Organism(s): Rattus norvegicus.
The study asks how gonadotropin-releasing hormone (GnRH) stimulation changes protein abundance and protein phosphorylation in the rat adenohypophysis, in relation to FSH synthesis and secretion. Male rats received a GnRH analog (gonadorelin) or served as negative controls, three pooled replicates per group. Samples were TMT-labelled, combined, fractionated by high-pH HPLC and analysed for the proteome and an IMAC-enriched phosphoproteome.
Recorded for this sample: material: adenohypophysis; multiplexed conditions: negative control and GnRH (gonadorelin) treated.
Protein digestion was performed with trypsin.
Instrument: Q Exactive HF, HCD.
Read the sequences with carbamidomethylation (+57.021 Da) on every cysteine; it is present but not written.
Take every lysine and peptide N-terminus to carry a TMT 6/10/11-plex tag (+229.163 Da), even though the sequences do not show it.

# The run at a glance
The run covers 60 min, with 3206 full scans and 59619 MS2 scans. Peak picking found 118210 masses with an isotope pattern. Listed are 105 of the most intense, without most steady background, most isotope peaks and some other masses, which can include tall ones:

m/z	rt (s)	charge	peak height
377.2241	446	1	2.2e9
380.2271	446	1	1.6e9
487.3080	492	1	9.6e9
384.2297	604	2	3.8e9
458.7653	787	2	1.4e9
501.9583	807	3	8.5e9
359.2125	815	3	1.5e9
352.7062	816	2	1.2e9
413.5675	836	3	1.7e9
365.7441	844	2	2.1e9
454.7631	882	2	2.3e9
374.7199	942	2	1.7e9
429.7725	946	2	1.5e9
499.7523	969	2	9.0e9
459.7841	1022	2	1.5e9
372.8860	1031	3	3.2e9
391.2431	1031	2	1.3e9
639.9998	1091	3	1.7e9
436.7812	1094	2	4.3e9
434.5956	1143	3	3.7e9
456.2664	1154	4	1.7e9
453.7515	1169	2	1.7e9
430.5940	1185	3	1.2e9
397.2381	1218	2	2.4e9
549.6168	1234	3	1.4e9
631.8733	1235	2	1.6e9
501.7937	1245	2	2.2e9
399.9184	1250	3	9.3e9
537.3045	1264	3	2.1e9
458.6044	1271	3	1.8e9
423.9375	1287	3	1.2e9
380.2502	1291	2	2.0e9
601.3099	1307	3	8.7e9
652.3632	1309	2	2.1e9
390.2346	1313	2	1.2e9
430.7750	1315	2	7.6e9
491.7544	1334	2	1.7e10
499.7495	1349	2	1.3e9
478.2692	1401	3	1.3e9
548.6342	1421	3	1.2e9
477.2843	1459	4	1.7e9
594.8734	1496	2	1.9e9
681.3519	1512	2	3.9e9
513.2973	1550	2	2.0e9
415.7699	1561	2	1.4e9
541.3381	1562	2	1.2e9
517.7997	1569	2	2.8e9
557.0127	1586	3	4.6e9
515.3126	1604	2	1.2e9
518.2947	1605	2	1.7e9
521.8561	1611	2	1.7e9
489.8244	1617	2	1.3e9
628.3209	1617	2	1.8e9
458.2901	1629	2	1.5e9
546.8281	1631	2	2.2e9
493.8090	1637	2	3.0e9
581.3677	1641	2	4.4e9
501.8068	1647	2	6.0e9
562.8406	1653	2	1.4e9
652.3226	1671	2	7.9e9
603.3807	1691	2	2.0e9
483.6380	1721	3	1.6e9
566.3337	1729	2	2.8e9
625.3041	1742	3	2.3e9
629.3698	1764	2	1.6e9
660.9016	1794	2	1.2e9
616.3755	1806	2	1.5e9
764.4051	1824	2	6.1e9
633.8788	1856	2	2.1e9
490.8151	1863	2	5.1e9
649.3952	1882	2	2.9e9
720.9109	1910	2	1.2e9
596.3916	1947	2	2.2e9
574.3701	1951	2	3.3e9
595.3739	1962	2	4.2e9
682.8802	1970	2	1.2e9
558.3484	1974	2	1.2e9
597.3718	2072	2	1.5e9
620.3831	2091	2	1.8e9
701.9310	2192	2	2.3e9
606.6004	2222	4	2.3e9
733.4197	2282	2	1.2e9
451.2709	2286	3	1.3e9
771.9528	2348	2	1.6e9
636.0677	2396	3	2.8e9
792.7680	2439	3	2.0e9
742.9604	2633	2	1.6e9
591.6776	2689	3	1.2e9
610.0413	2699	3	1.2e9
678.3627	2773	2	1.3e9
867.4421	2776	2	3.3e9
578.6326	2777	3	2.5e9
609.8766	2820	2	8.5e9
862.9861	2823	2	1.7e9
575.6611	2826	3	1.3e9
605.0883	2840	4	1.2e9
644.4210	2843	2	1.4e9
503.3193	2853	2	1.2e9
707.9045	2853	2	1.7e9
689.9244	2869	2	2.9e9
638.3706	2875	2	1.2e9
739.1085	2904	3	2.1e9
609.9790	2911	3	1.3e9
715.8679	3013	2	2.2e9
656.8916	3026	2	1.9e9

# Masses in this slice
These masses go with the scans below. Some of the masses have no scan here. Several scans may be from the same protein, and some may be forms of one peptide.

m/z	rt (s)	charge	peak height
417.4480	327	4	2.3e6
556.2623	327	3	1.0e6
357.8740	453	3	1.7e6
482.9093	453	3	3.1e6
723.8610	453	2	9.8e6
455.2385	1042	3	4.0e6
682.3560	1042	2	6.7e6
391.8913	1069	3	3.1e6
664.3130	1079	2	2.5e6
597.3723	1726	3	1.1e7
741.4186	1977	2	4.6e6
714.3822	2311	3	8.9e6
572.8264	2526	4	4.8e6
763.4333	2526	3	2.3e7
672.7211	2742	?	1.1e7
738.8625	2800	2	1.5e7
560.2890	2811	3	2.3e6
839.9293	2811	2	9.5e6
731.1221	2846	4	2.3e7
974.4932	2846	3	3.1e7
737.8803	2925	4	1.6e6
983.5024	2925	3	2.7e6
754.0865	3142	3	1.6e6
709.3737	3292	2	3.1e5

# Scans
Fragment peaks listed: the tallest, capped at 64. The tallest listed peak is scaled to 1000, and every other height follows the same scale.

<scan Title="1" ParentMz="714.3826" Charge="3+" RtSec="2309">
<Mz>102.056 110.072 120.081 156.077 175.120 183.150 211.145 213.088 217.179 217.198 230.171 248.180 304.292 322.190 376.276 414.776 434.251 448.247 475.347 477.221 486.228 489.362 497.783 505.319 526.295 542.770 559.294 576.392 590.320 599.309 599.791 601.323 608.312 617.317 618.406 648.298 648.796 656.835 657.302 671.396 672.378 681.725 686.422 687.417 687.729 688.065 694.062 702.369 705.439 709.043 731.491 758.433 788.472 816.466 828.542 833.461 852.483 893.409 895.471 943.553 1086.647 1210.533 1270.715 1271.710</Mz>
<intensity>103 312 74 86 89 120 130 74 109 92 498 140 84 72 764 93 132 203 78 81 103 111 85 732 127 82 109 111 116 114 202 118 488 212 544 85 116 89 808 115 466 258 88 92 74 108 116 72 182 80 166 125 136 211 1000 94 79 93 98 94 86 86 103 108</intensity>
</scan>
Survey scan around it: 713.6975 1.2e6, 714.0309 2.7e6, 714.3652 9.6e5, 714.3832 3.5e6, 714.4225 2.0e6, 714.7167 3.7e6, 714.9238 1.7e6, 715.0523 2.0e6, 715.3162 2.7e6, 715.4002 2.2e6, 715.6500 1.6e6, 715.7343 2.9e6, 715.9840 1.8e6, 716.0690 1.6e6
Likeliest peptide: S[+79.9663]RSTTELNDPLIEK (prob. 40%); or SRS[+79.9663]TTELNDPLIEK (prob. 35%); or SRST[+79.9663]TELNDPLIEK (prob. 20%); or SRSTT[+79.9663]ELNDPLIEK (prob. 5%)
The site of the modification is ambiguous.
Source protein: LIM domain 7 (Lmo7, A0ABK0LP56)
Labelled peaks, taking the likeliest candidate:
376.276,y1
505.319,y2
618.406,y3
731.491,y4
828.542,y5
414.776,y5²⁺
486.228,b6²⁺
542.770,b7²⁺
599.791,b8²⁺
657.302,b9²⁺
322.190,b4-H3PO4²⁺
477.221,b6-H2O²⁺
608.312,b9-H3PO4²⁺
648.298,b9-H2O²⁺
648.796,b9-NH3²⁺
656.835,b10-H3PO4²⁺
681.725,precursor-H3PO4³⁺
183.150,int. PL-CO
211.145,int. PL
213.088,int. DP
102.056,E immonium
230.171,intact tag

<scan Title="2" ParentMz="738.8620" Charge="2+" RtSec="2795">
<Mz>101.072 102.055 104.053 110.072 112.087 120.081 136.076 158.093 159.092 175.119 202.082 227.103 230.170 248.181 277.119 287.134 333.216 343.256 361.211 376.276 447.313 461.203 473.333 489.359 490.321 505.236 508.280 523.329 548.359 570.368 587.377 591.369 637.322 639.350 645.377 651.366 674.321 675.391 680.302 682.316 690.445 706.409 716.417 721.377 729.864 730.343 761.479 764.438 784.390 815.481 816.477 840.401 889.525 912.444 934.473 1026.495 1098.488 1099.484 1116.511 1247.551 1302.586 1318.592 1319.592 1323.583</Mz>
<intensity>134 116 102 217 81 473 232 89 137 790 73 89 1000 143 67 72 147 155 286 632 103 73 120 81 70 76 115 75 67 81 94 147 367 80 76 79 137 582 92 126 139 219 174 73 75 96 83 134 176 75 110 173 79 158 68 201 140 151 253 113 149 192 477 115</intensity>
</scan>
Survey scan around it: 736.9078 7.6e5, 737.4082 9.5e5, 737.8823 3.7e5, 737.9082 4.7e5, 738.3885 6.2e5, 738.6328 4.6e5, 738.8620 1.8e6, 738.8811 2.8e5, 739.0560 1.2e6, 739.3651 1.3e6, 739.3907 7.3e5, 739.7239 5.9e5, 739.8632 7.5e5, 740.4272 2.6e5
Likeliest peptide: MFEFQNFER (prob. 99%)
Source protein: Mitofusin-2 (Mfn2, Q8R500)
Labelled peaks:
175.119,y1
840.401,y6
1116.511,y8
361.211,b1
508.280,b2
637.322,b3
784.390,b4
912.444,b5
1026.495,b6
158.093,y1-NH3
287.134,y2-NH3
1099.484,y8-NH3
333.216,a1
730.343,precursor-NH3²⁺
101.072,Q immonium
102.055,E immonium
104.053,M immonium
112.087,R-NH3 immonium
120.081,F immonium
230.170,intact tag

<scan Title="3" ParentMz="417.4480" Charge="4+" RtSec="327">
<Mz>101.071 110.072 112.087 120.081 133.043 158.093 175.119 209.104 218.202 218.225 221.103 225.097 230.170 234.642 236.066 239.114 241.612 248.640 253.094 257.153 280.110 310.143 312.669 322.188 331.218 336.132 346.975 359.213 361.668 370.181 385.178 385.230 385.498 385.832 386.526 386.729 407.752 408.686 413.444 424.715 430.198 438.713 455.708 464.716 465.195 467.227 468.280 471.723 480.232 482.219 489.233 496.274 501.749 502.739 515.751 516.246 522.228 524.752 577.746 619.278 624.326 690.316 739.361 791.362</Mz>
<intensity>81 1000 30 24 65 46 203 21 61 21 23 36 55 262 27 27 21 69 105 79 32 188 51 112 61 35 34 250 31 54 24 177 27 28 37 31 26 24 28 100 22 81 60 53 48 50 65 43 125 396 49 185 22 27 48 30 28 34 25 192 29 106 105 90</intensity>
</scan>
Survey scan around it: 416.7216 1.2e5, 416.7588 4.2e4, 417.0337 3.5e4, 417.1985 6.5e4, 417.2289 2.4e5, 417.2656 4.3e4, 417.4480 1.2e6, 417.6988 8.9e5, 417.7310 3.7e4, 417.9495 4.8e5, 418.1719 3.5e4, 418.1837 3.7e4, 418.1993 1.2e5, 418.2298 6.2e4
Likeliest peptide: EHQDHTAHCFR (prob. 99%)
Source protein: ATP-binding cassette, subfamily A (ABC1), member 8a (Abca8a, D3ZCF8)
Labelled peaks:
175.119,y1
322.188,y2
482.219,y3
241.612,y3²⁺
619.278,y4
310.143,y4²⁺
690.316,y5
791.362,y6
464.716,y7²⁺
522.228,y8²⁺
359.213,b1
496.274,b2
248.640,b2²⁺
624.326,b3
312.669,b3²⁺
739.361,b4
370.181,b4²⁺
438.713,b5²⁺
489.233,b6²⁺
524.752,b7²⁺
158.093,y1-NH3
465.195,y3-NH3
455.708,y7-H2O²⁺
577.746,y9-NH3²⁺
361.668,b4-NH3²⁺
430.198,b5-NH3²⁺
480.232,b6-H2O²⁺
515.751,b7-H2O²⁺
516.246,b7-NH3²⁺
331.218,a1
468.280,a2
209.104,int. AH
221.103,int. HT-H2O
225.097,int. DH-CO
239.114,int. HT
253.094,int. DH
101.071,Q immonium
110.072,H immonium
112.087,R-NH3 immonium
120.081,F immonium
133.043,C(cam) immonium
230.170,intact tag

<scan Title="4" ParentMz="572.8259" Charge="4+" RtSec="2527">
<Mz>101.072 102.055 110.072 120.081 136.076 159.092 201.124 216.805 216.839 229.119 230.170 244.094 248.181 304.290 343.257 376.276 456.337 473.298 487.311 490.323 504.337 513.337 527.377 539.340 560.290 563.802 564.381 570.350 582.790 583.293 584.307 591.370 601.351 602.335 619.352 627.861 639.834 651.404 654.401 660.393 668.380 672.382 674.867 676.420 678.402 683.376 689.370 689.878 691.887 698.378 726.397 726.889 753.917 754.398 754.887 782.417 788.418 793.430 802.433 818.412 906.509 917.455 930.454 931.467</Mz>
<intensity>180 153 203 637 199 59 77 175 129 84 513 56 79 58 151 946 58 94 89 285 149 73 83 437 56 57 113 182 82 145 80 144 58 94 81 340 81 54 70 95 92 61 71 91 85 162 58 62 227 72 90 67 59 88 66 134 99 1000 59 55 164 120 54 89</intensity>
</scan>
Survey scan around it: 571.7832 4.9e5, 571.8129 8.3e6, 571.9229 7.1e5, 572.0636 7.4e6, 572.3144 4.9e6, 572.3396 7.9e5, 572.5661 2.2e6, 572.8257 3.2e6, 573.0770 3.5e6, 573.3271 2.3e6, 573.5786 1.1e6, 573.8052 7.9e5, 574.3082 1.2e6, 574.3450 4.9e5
Likeliest peptide: LFTSDLQDKNEYK (prob. 99%)
Source protein: Nucleoporin 37 (Nup37, A0A8I6GDJ4)
Labelled peaks:
376.276,y1
539.340,y2
668.380,y3
782.417,y4
570.350,y5²⁺
627.861,y6²⁺
691.887,y7²⁺
343.257,b1
490.323,b2
591.370,b3
678.402,b4
793.430,b5
906.509,b6
619.352,y6-NH3²⁺
683.376,y7-NH3²⁺
660.393,b4-H2O
802.433,b10-NH3²⁺
201.124,int. DL-CO
229.119,int. DL
244.094,int. QD
601.351,int. QDK
101.072,Q immonium
102.055,E immonium
120.081,F immonium
136.076,Y immonium
230.170,intact tag

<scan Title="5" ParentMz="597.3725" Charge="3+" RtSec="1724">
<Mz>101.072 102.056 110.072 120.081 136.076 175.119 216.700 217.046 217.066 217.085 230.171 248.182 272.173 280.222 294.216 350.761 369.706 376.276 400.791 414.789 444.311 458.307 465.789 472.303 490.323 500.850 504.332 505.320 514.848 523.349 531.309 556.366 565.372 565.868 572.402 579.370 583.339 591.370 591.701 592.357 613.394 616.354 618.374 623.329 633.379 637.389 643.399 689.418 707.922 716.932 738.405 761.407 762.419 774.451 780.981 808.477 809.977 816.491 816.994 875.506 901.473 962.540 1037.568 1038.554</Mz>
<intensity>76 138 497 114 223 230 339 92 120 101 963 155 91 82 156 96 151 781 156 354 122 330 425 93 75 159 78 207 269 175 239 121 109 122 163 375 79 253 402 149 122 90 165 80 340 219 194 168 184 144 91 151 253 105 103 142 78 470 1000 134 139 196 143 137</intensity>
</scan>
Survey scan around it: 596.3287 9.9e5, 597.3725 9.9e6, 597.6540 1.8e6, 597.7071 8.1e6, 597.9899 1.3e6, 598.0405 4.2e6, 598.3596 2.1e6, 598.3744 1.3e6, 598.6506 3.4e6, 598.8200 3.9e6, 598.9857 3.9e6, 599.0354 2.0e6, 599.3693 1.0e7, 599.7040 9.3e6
Likeliest peptide: KLQSLEQEK (prob. 99%)
Source protein: Neurabin-2 (Ppp1r9b, O35274)
Labelled peaks:
376.276,y1
505.320,y2
633.379,y3
762.419,y4
875.506,y5
962.540,y6
294.216,b1²⁺
350.761,b2²⁺
414.789,b3²⁺
458.307,b4²⁺
514.848,b5²⁺
579.370,b6²⁺
643.399,b7²⁺
707.922,b8²⁺
616.354,y3-NH3
591.370,precursor-H2O³⁺
591.701,precursor-NH3³⁺
101.072,Q immonium
102.056,E immonium
230.171,intact tag

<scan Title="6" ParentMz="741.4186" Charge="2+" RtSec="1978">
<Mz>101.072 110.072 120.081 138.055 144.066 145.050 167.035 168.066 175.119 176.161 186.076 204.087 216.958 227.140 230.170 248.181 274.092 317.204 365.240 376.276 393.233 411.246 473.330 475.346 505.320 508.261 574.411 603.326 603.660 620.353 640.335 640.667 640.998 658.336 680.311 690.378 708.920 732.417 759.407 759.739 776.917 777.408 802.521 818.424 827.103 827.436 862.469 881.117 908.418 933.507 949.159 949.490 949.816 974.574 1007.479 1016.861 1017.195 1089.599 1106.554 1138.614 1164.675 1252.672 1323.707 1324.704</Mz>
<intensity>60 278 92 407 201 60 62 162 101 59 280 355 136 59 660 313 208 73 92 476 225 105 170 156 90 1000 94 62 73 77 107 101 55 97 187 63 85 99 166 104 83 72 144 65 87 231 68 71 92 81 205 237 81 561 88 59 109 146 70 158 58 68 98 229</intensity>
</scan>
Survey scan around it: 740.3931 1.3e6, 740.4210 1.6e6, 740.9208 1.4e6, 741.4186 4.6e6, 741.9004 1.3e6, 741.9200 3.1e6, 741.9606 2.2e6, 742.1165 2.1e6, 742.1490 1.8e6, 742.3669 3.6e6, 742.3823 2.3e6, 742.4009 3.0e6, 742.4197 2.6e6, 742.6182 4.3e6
Likeliest peptide: YN[+0.9840]GDVEVVK (prob. 99%)
Source protein: LIM domain 7 (Lmo7, A0ABK0LP56)
Labelled peaks:
376.276,y1
475.346,y2
574.411,y3
802.521,y5
974.574,y7
1089.599,y8
393.233,b1
508.261,b2
680.311,b4
908.418,b6
1007.479,b7
1106.554,b8
365.240,a1
732.417,precursor-H2O²⁺
230.170,intact tag

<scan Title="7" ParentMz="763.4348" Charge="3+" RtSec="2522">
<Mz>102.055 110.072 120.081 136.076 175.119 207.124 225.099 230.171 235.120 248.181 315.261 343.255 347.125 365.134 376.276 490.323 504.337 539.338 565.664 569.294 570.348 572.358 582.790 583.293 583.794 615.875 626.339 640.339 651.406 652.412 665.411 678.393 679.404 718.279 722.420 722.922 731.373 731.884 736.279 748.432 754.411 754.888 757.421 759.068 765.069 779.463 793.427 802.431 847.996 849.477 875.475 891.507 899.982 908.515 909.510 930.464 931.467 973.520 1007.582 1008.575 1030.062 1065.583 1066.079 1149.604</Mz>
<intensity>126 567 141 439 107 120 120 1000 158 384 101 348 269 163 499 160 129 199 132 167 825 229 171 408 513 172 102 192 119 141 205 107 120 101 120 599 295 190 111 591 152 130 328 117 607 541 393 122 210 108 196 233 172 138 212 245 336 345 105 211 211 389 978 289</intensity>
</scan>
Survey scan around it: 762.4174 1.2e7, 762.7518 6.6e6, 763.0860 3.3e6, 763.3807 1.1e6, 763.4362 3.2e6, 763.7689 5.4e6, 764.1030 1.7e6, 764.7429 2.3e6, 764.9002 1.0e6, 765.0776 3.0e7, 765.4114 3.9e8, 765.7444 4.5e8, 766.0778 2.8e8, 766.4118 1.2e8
The same neutral mass as scan 4, in a different charge state and at about the same time. Recurring here: that scan's b1, b2, b4, b5, y1, y2 and y5²⁺.
Likeliest peptide: LFTSDLQDKNEYK (prob. 99%)
Source protein: Nucleoporin 37 (Nup37, A0A8I6GDJ4)
Labelled peaks:
376.276,y1
539.338,y2
570.348,y5²⁺
748.432,y8²⁺
899.982,y11²⁺
973.520,y12²⁺
343.255,b1
490.323,b2
678.393,b4
793.427,b5
1149.604,b8
875.475,b11²⁺
802.431,b10-NH3²⁺
315.261,a1
757.421,precursor-H2O³⁺
102.055,E immonium
120.081,F immonium
136.076,Y immonium
230.171,intact tag

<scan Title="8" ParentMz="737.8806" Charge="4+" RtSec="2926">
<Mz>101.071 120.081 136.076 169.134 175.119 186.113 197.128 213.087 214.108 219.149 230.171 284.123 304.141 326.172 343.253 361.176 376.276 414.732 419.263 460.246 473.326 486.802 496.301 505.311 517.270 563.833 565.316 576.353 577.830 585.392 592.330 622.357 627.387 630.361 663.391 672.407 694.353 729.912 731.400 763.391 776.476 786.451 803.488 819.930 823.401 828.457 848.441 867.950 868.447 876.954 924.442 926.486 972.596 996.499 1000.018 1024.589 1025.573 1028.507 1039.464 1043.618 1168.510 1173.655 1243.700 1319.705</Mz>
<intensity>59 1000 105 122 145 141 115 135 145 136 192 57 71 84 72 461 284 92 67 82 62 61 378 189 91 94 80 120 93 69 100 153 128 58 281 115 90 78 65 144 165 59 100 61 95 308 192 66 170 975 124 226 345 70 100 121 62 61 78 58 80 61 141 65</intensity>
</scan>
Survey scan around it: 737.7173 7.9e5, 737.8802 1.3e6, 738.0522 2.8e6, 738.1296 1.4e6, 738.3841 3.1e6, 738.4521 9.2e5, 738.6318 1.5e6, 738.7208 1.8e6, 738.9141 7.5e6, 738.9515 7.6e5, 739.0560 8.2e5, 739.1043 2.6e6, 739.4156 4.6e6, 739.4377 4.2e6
Likeliest peptide: SQFFEQGSSDSVAPDLPVPTLSAPSR (prob. 90%)
Source protein: LIM domain 7 (Lmo7, A0ABK0LP56)
Labelled peaks:
175.119,y1
517.270,y5
630.361,y6
731.400,y7
828.457,y8
414.732,y8²⁺
1024.589,y10
592.330,b3
868.447,b5
996.499,b6
284.123,int. APD
326.172,int. PDL
101.071,Q immonium
120.081,F immonium
230.171,intact tag

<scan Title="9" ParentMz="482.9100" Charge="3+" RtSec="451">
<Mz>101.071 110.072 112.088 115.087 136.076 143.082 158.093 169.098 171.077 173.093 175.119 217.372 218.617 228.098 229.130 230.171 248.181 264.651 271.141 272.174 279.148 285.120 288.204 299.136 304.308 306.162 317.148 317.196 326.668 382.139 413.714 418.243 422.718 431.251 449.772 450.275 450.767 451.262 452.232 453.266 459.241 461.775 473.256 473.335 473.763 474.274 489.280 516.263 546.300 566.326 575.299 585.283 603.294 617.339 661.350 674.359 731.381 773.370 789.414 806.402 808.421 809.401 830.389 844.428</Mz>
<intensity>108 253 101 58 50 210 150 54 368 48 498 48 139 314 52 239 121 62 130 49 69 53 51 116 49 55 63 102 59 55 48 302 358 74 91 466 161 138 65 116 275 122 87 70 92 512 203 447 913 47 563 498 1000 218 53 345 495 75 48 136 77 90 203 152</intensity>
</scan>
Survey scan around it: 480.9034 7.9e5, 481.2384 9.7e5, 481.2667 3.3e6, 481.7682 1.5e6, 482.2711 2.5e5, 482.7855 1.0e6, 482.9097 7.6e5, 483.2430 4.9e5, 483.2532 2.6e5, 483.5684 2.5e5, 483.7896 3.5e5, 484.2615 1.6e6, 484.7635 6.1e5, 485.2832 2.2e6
Likeliest peptide: GGDGSP[+15.9949]GGAGATAAR (prob. 90%)
Source protein: Membrane-associated progesterone receptor component 2 (Pgrmc2, Q5XIU9)
Labelled peaks:
175.119,y1
317.196,y3
418.243,y4
489.280,y5
546.300,y6
617.339,y7
674.359,y8
731.381,y9
844.428,y10
422.718,y10²⁺
459.241,b3
516.263,b4
603.294,b5
773.370,b7
830.389,b8
158.093,y1-NH3
229.130,y2-NH3
264.651,y6-H2O²⁺
413.714,y10-H2O²⁺
585.283,b5-H2O
431.251,a3
575.299,a5
115.087,int. AA-CO
143.082,int. AA
171.077,int. P[+15.9949]G
173.093,int. AT
228.098,int. P[+15.9949]GG
299.136,int. P[+15.9949]GGA
112.088,R-NH3 immonium
230.171,intact tag

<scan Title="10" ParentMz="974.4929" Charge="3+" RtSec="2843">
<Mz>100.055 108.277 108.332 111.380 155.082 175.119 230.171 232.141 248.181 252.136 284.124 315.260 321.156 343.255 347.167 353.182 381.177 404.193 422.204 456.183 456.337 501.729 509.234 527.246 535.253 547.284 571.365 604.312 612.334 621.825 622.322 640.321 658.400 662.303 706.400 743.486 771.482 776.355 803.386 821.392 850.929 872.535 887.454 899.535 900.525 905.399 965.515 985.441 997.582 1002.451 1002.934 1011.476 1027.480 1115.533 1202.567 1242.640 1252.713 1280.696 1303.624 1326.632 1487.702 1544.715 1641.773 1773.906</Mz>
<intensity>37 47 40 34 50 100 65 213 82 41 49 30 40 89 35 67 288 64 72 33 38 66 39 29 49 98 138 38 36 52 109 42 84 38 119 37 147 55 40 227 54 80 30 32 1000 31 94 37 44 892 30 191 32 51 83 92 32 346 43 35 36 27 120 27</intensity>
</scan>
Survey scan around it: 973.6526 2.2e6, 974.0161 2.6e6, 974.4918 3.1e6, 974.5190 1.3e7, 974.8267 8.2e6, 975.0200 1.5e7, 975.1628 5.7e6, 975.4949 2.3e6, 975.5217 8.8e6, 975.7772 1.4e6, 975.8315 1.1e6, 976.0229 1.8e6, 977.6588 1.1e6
Likeliest peptide: LLDSLEPPGEPGPSTSIPENDTVDGR (prob. 99%)
Source protein: RCG52996, isoform CRA_a (Tfg, Q6AYR1)
Labelled peaks:
175.119,y1
232.141,y2
347.167,y3
547.284,y5
776.355,y7
905.399,y8
1002.451,y9
501.729,y9²⁺
1115.533,y10
1202.567,y11
1303.624,y12
1487.702,y14
1544.715,y15
1641.773,y16
821.392,y16²⁺
1011.476,y20²⁺
343.255,b1
456.337,b2
571.365,b3
658.400,b4
771.482,b5
900.525,b6
997.582,b7
1280.696,b10
315.260,a1
743.486,a5
872.535,a6
155.082,int. PG
252.136,int. PPG
284.124,int. PGE
381.177,int. EPPG
527.246,int. PGPSTS
535.253,int. PPGEPG
230.171,intact tag

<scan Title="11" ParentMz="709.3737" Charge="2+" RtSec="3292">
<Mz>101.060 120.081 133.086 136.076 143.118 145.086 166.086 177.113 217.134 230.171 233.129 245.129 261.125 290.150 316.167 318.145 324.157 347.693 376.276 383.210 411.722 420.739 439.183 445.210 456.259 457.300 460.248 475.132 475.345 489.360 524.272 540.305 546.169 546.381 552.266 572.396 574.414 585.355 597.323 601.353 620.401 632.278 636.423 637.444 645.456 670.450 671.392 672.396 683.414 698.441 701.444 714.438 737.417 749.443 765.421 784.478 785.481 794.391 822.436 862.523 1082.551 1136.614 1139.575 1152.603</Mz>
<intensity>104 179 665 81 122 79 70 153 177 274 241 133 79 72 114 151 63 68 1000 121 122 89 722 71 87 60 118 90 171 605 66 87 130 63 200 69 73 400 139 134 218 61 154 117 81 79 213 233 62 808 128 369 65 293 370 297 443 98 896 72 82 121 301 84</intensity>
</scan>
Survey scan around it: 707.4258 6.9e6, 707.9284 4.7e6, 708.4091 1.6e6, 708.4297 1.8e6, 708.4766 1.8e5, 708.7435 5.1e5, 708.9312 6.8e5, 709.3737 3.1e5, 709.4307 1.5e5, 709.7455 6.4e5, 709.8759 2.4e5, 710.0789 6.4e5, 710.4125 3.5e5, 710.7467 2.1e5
Likeliest peptide: FYGPAGPYGIF (prob. 99%)
Source protein: Membrane-associated progesterone receptor component 2 (Pgrmc2, Q5XIU9)
Labelled peaks:
166.086,y1
540.305,b2
597.323,b3
765.421,b5
822.436,b6
1082.551,b8
1139.575,b9
737.417,a5
120.081,F immonium
136.076,Y immonium
230.171,intact tag

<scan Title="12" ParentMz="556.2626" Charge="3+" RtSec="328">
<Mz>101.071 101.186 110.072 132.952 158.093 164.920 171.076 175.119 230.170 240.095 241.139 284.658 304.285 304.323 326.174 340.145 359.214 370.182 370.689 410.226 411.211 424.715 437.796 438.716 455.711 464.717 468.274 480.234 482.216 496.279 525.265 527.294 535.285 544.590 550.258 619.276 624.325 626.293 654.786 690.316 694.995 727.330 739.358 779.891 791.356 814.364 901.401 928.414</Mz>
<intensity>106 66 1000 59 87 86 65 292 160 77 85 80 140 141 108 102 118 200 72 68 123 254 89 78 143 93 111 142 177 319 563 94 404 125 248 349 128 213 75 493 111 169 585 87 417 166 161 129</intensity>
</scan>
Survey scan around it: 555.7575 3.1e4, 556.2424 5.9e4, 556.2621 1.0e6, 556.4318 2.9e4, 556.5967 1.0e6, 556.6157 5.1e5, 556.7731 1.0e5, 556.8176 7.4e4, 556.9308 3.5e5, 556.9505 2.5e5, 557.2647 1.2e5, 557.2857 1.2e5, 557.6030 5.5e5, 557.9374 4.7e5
Same neutral mass as scan 3, at another charge and at about the same time. The peaks in common include scan 3's b4²⁺, b5²⁺, y1, y3, y4, y5, y6 and y7²⁺.
Likeliest peptide: EHQDHTAHCFR (prob. 99%)
Source protein: ATP-binding cassette, subfamily A (ABC1), member 8a (Abca8a, D3ZCF8)
Labelled peaks:
175.119,y1
482.216,y3
619.276,y4
690.316,y5
791.356,y6
928.414,y7
464.717,y7²⁺
654.786,y10²⁺
359.214,b1
496.279,b2
624.325,b3
739.358,b4
370.182,b4²⁺
438.716,b5²⁺
158.093,y1-NH3
455.711,y7-H2O²⁺
480.234,b6-H2O²⁺
468.274,a2
550.258,precursor-H2O³⁺
101.071,Q immonium
110.072,H immonium
230.170,intact tag

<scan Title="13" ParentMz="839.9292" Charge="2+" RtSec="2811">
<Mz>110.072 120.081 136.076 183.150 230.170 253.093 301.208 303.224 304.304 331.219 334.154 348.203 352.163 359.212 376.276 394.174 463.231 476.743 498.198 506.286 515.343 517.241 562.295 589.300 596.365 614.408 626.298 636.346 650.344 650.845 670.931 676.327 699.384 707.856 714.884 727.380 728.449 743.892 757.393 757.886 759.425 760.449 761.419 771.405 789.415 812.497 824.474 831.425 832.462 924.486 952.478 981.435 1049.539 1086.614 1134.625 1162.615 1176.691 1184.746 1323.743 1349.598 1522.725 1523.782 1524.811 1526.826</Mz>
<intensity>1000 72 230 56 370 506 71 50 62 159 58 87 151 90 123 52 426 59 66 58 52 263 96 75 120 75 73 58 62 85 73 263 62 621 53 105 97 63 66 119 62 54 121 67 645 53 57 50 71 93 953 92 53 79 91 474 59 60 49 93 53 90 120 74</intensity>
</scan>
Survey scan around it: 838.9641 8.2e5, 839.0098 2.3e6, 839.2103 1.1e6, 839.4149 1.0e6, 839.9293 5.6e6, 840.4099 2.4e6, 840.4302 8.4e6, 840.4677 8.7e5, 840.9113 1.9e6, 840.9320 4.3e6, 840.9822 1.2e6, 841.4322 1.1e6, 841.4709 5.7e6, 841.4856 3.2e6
Likeliest peptide: ACQSIYPLHDVF (prob. 99%)
Source protein: Small ribosomal subunit protein eS1 (Rps3a, P49242)
Labelled peaks:
517.241,y4
727.380,y6
301.208,b1
589.300,b3
676.327,b4
789.415,b5
952.478,b6
1049.539,b7
1162.615,b8
650.344,b9²⁺
707.856,b10²⁺
757.393,b11²⁺
771.405,b5-H2O
761.419,a5
924.486,a6
1134.625,a8
831.425,precursor-NH3²⁺
253.093,int. HD
348.203,int. PLH
352.163,int. HDV
463.231,int. PLHD
110.072,H immonium
120.081,F immonium
136.076,Y immonium
230.170,intact tag
650.845,b9²⁺ isotope

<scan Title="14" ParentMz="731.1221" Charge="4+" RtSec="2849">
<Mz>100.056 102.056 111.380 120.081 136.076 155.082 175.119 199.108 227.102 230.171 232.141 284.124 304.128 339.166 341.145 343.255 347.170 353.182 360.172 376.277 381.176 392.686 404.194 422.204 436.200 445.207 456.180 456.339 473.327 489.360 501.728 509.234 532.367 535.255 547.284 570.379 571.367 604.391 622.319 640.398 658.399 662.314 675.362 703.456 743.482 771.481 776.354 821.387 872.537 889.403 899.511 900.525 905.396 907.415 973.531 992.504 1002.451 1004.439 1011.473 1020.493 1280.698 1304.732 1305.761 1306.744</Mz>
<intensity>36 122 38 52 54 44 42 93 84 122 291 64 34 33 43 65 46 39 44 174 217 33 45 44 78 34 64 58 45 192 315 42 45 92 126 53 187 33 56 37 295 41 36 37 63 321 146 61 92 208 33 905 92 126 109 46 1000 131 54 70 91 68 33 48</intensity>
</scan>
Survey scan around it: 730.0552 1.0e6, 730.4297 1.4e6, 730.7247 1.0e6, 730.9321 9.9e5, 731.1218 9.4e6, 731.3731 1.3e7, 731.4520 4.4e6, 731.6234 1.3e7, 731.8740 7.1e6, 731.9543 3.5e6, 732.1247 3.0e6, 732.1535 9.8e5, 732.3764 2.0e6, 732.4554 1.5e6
The same neutral mass as scan 10, at another charge and at about the same time. Recurring here: scan 10's y3, y5, y7, y8, y9, y9²⁺, y16²⁺ and y20²⁺.
Likeliest peptide: LLDSLEPPGEPGPSTSIPENDTVDGR (prob. 99%)
Source protein: RCG52996, isoform CRA_a (Tfg, Q6AYR1)
Labelled peaks:
175.119,y1
232.141,y2
347.170,y3
547.284,y5
662.314,y6
776.354,y7
905.396,y8
1002.451,y9
501.728,y9²⁺
821.387,y16²⁺
1011.473,y20²⁺
343.255,b1
456.339,b2
571.367,b3
658.399,b4
771.481,b5
900.525,b6
1280.698,b10
155.082,int. PG
199.108,int. EP-CO
227.102,int. EP
284.124,int. PGE
339.166,int. PGPS
341.145,int. PEN
381.176,int. EPPG
535.255,int. PPGEPG
102.056,E immonium
230.171,intact tag

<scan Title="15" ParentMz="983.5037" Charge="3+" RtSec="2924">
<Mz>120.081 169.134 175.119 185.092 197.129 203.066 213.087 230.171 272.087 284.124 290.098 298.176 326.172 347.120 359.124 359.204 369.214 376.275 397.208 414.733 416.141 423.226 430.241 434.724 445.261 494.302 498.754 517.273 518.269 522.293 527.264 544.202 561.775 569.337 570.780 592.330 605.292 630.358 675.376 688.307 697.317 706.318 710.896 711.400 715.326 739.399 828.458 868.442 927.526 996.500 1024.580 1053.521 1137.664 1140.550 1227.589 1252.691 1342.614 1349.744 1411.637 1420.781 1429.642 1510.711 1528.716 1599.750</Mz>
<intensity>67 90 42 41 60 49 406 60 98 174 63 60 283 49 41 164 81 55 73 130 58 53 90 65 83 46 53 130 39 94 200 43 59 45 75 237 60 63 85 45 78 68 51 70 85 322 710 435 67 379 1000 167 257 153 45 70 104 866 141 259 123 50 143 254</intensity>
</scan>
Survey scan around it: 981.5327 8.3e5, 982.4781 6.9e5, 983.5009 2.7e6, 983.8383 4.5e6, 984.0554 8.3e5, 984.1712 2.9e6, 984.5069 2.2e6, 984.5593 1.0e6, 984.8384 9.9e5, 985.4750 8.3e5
The same neutral mass as scan 8, at another charge and at about the same time. Recurring here: scan 8's b5, b6, y1, y5, y6, y8, y8²⁺ and y10.
Likeliest peptide: SQFFEQGSSDSVAPDLPVPTLSAPSR (prob. 99%)
Source protein: LIM domain 7 (Lmo7, A0ABK0LP56)
Labelled peaks:
175.119,y1
359.204,y3
430.241,y4
517.273,y5
630.358,y6
828.458,y8
414.733,y8²⁺
927.526,y9
1024.580,y10
1137.664,y11
569.337,y11²⁺
1252.691,y12
1349.744,y13
675.376,y13²⁺
1420.781,y14
710.896,y14²⁺
445.261,b2
592.330,b3
739.399,b4
868.442,b5
996.500,b6
1053.521,b7
1140.550,b8
1227.589,b9
1342.614,b10
1429.642,b11
1528.716,b12
1599.750,b13
1411.637,b11-H2O
1510.711,b12-H2O
711.400,a4
169.134,int. PV-CO
185.092,int. PS
197.129,int. PV
203.066,int. SD
213.087,int. PD
272.087,int. SSD-H2O
284.124,int. APD
290.098,int. SSD
298.176,int. VPT
326.172,int. PDL
347.120,int. GSSD
369.214,int. LSAP
397.208,int. APDL
423.226,int. PDLP
522.293,int. PDLPV
120.081,F immonium
230.171,intact tag

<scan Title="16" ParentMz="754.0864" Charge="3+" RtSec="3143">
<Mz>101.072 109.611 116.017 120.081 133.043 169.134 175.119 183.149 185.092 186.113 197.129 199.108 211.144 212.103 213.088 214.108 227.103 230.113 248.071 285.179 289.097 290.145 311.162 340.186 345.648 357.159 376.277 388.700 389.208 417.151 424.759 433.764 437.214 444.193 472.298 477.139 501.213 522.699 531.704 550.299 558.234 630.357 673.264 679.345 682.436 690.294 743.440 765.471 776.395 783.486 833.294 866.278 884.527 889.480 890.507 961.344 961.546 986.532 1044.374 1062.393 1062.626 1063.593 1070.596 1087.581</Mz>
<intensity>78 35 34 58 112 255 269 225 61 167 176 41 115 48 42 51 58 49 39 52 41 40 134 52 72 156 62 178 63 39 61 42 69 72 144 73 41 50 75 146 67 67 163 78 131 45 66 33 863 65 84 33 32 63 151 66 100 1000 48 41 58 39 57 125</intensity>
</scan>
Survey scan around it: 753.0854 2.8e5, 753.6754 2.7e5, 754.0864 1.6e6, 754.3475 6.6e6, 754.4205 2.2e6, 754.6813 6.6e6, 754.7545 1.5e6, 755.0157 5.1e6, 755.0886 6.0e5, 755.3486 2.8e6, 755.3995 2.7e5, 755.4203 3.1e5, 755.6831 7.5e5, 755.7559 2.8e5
Likeliest peptide: EIPLTTADQTAFLNEVLR (prob. 99%)
Source protein: SZT2 subunit of KICSTOR complex (Szt2, D3ZUQ8)
Labelled peaks:
175.119,y1
630.357,y5
743.440,y6
890.507,y7
961.546,y8
472.298,b2
682.436,b4
783.486,b5
884.527,b6
1070.596,b8
765.471,b5-H2O
101.072,Q immonium
120.081,F immonium

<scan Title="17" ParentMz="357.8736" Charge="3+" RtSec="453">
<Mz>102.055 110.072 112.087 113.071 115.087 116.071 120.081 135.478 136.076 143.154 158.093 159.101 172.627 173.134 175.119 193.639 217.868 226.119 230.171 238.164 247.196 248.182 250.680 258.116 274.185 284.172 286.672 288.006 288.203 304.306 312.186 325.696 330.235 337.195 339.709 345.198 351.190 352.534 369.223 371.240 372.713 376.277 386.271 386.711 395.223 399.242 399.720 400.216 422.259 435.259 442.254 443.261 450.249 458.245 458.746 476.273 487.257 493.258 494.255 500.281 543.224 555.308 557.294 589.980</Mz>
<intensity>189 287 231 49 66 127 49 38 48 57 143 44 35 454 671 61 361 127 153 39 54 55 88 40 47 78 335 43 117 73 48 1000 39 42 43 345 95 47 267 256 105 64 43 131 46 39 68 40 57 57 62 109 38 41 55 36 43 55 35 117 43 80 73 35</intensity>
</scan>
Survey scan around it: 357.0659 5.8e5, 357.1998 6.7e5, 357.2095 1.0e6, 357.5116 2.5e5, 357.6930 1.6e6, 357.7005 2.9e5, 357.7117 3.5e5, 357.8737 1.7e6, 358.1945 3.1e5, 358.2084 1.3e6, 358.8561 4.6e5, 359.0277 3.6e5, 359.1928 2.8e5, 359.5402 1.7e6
Likeliest peptide: RADEPVR (prob. 90%)
Source protein: LLGL scribble cell polarity complex component 2 (Llgl2, A0A8I5Y153)
Labelled peaks:
175.119,y1
274.185,y2
371.240,y3
500.281,y4
386.271,b1
193.639,b1²⁺
286.672,b3²⁺
351.190,b4²⁺
399.720,b5²⁺
158.093,y1-NH3
555.308,b3-NH3
102.055,E immonium
112.087,R-NH3 immonium
230.171,intact tag

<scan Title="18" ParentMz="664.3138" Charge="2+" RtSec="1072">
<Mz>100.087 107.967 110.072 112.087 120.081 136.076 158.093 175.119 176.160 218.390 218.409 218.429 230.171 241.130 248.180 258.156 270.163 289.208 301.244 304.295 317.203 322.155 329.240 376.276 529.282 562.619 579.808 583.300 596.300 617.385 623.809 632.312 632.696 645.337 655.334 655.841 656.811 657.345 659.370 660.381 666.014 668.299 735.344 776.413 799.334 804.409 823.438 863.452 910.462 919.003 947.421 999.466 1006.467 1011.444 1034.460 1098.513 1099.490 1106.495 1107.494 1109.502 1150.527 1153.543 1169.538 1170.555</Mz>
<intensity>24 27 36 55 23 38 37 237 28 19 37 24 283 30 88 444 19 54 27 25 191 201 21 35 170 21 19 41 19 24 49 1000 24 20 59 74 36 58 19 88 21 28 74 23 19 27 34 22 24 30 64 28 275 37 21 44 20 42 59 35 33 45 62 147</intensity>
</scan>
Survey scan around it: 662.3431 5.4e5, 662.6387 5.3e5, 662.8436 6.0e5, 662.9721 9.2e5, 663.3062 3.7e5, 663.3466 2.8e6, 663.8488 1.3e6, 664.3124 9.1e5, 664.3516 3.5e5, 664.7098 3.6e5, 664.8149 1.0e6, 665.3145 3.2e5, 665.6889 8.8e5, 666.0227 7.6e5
Likeliest peptide: SPDQFSDM[+15.9949]R (prob. 70%); or something unlisted (prob. 30%)
Source protein: LIM domain 7 (Lmo7, A0ABK0LP56), if the peptide is right
Labelled peaks:
175.119,y1
322.155,y2
799.334,y6
317.203,b1
529.282,b3
657.345,b4
804.409,b5
1006.467,b7
158.093,y1-NH3
258.156,y2-CH4SO
735.344,y6-CH4SO
947.421,y8-CH4SO
289.208,a1
776.413,a5
632.312,precursor-CH4SO²⁺
112.087,R-NH3 immonium
120.081,F immonium
230.171,intact tag

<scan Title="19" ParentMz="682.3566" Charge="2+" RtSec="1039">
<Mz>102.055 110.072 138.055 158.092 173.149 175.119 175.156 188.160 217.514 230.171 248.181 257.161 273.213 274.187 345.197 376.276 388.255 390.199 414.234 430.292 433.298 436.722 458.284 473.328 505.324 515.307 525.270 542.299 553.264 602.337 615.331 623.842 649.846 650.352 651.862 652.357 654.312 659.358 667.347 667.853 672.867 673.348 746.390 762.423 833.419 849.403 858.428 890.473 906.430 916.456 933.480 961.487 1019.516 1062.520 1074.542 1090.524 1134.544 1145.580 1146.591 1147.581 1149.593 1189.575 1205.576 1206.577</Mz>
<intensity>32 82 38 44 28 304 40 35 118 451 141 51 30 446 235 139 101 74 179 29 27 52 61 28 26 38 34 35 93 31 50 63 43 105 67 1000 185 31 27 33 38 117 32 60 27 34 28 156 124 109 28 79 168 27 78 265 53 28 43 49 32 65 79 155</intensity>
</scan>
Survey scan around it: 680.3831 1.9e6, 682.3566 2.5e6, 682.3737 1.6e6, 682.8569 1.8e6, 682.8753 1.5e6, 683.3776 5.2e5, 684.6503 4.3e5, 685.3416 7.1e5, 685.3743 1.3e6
Likeliest peptide: DLGGSSSGAEVR (prob. 99%)
Source protein: LIM domain 7 (Lmo7, A0ABK0LP56)
Labelled peaks:
175.119,y1
274.187,y2
849.403,y9
906.430,y10
1019.516,y11
345.197,b1
458.284,b2
515.307,b3
659.358,b5
746.390,b6
833.419,b7
961.487,b9
1090.524,b10
1189.575,b11
158.092,y1-NH3
257.161,y2-NH3
430.292,a2
933.480,a9
673.348,precursor-H2O²⁺
102.055,E immonium
230.171,intact tag

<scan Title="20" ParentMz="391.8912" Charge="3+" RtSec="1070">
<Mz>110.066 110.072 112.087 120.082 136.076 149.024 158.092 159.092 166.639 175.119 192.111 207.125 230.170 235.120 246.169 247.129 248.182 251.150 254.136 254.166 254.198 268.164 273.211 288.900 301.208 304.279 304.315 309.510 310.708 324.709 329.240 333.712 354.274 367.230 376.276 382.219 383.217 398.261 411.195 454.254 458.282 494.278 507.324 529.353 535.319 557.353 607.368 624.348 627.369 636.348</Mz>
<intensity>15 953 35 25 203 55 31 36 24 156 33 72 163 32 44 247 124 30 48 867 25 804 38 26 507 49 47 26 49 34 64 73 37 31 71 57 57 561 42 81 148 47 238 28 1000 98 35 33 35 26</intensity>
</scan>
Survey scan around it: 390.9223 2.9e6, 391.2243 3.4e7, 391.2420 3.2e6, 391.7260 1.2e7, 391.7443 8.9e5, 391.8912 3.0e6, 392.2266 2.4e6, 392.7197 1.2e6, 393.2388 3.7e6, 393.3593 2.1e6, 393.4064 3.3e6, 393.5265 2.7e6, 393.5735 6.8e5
Likeliest peptide: VEVYAHAR (prob. 65%); or something unlisted (prob. 35%)
Source protein: SZT2 subunit of KICSTOR complex (Szt2, D3ZUQ8), if the peptide is right
Labelled peaks:
175.119,y1
383.217,y3
192.111,y3²⁺
454.254,y4
329.240,b1
458.282,b2
557.353,b3
158.092,y1-NH3
529.353,a3
110.072,H immonium
112.087,R-NH3 immonium
136.076,Y immonium
230.170,intact tag

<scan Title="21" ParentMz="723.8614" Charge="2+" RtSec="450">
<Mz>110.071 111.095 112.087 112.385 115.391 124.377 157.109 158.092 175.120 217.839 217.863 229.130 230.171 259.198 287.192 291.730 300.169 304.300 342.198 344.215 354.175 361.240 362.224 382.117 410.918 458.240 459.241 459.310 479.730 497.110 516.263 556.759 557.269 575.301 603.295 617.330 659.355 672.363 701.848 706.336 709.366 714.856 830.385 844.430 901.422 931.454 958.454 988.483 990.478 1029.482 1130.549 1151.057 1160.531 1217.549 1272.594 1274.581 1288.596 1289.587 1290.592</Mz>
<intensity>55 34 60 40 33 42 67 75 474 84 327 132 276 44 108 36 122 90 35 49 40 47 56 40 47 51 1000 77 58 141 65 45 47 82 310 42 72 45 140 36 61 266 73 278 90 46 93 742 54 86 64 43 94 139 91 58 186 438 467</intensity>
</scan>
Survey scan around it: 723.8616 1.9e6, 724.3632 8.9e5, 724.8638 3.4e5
The same neutral mass as scan 9, in a different charge state and at about the same time. Shared peaks include scan 9's b3, b4, b5, b8, y1 and y10.
Likeliest peptide: GGDGSP[+15.9949]GGAGATAAR (prob. 70%); or something unlisted (prob. 30%)
Source protein: Membrane-associated progesterone receptor component 2 (Pgrmc2, Q5XIU9), if the peptide is right
Labelled peaks:
175.120,y1
844.430,y10
931.454,y11
988.483,y12
1160.531,y14
287.192,b1
344.215,b2
459.241,b3
516.263,b4
603.295,b5
830.385,b8
901.422,b9
1029.482,b11
1272.594,b14
157.109,y1-H2O
158.092,y1-NH3
229.130,y2-NH3
300.169,y3-NH3
259.198,a1
575.301,a5
714.856,precursor-H2O²⁺
112.087,R-NH3 immonium
230.171,intact tag

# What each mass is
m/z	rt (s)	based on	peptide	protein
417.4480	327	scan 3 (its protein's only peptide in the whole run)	EHQDHTAHCFR	Abca8a (rests on one peptide)
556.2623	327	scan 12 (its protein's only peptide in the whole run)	EHQDHTAHCFR	Abca8a (rests on one peptide)
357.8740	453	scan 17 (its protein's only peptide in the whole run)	RADEPVR	Llgl2 (rests on one peptide)
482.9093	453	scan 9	GGDGSP[+15.9949]GGAGATAAR	Pgrmc2
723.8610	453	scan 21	GGDGSP[+15.9949]GGAGATAAR (uncertain)	Pgrmc2, if the peptide is right
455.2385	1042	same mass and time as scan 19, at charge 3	DLGGSSSGAEVR	Lmo7
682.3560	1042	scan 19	DLGGSSSGAEVR	Lmo7
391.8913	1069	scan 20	VEVYAHAR (uncertain)	Szt2, if the peptide is right
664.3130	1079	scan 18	SPDQFSDM[+15.9949]R (uncertain)	Lmo7, if the peptide is right
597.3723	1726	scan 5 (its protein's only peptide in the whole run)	KLQSLEQEK	Ppp1r9b (rests on one peptide)
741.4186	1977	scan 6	YN[+0.9840]GDVEVVK	Lmo7
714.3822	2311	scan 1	S[+79.9663]RSTTELNDPLIEK (site uncertain)	Lmo7
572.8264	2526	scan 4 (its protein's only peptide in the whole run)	LFTSDLQDKNEYK	Nup37 (rests on one peptide)
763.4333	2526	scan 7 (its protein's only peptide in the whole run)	LFTSDLQDKNEYK	Nup37 (rests on one peptide)
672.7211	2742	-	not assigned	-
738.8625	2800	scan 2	MFEFQNFER	Mfn2
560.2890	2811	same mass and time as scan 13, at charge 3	ACQSIYPLHDVF	Rps3a
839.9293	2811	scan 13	ACQSIYPLHDVF	Rps3a
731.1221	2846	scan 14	LLDSLEPPGEPGPSTSIPENDTVDGR	Tfg
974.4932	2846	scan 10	LLDSLEPPGEPGPSTSIPENDTVDGR	Tfg
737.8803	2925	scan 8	SQFFEQGSSDSVAPDLPVPTLSAPSR	Lmo7
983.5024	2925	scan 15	SQFFEQGSSDSVAPDLPVPTLSAPSR	Lmo7
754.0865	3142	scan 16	EIPLTTADQTAFLNEVLR	Szt2
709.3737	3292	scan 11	FYGPAGPYGIF	Pgrmc2

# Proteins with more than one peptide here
- Scans 1, 6, 8, 15 and 19: 4 peptides of LIM domain 7 (Lmo7, A0ABK0LP56). These scans cover residues 966-974, 1224-1249, 1474-1487 and 1695-1706 of its 1729 residues. Scan 18 may belong here too.
- Scans 9 and 11: 2 peptides of Membrane-associated progesterone receptor component 2 (Pgrmc2, Q5XIU9). These scans cover residues 20-34 and 130-140 of its 217 residues. Scan 21 may belong here too.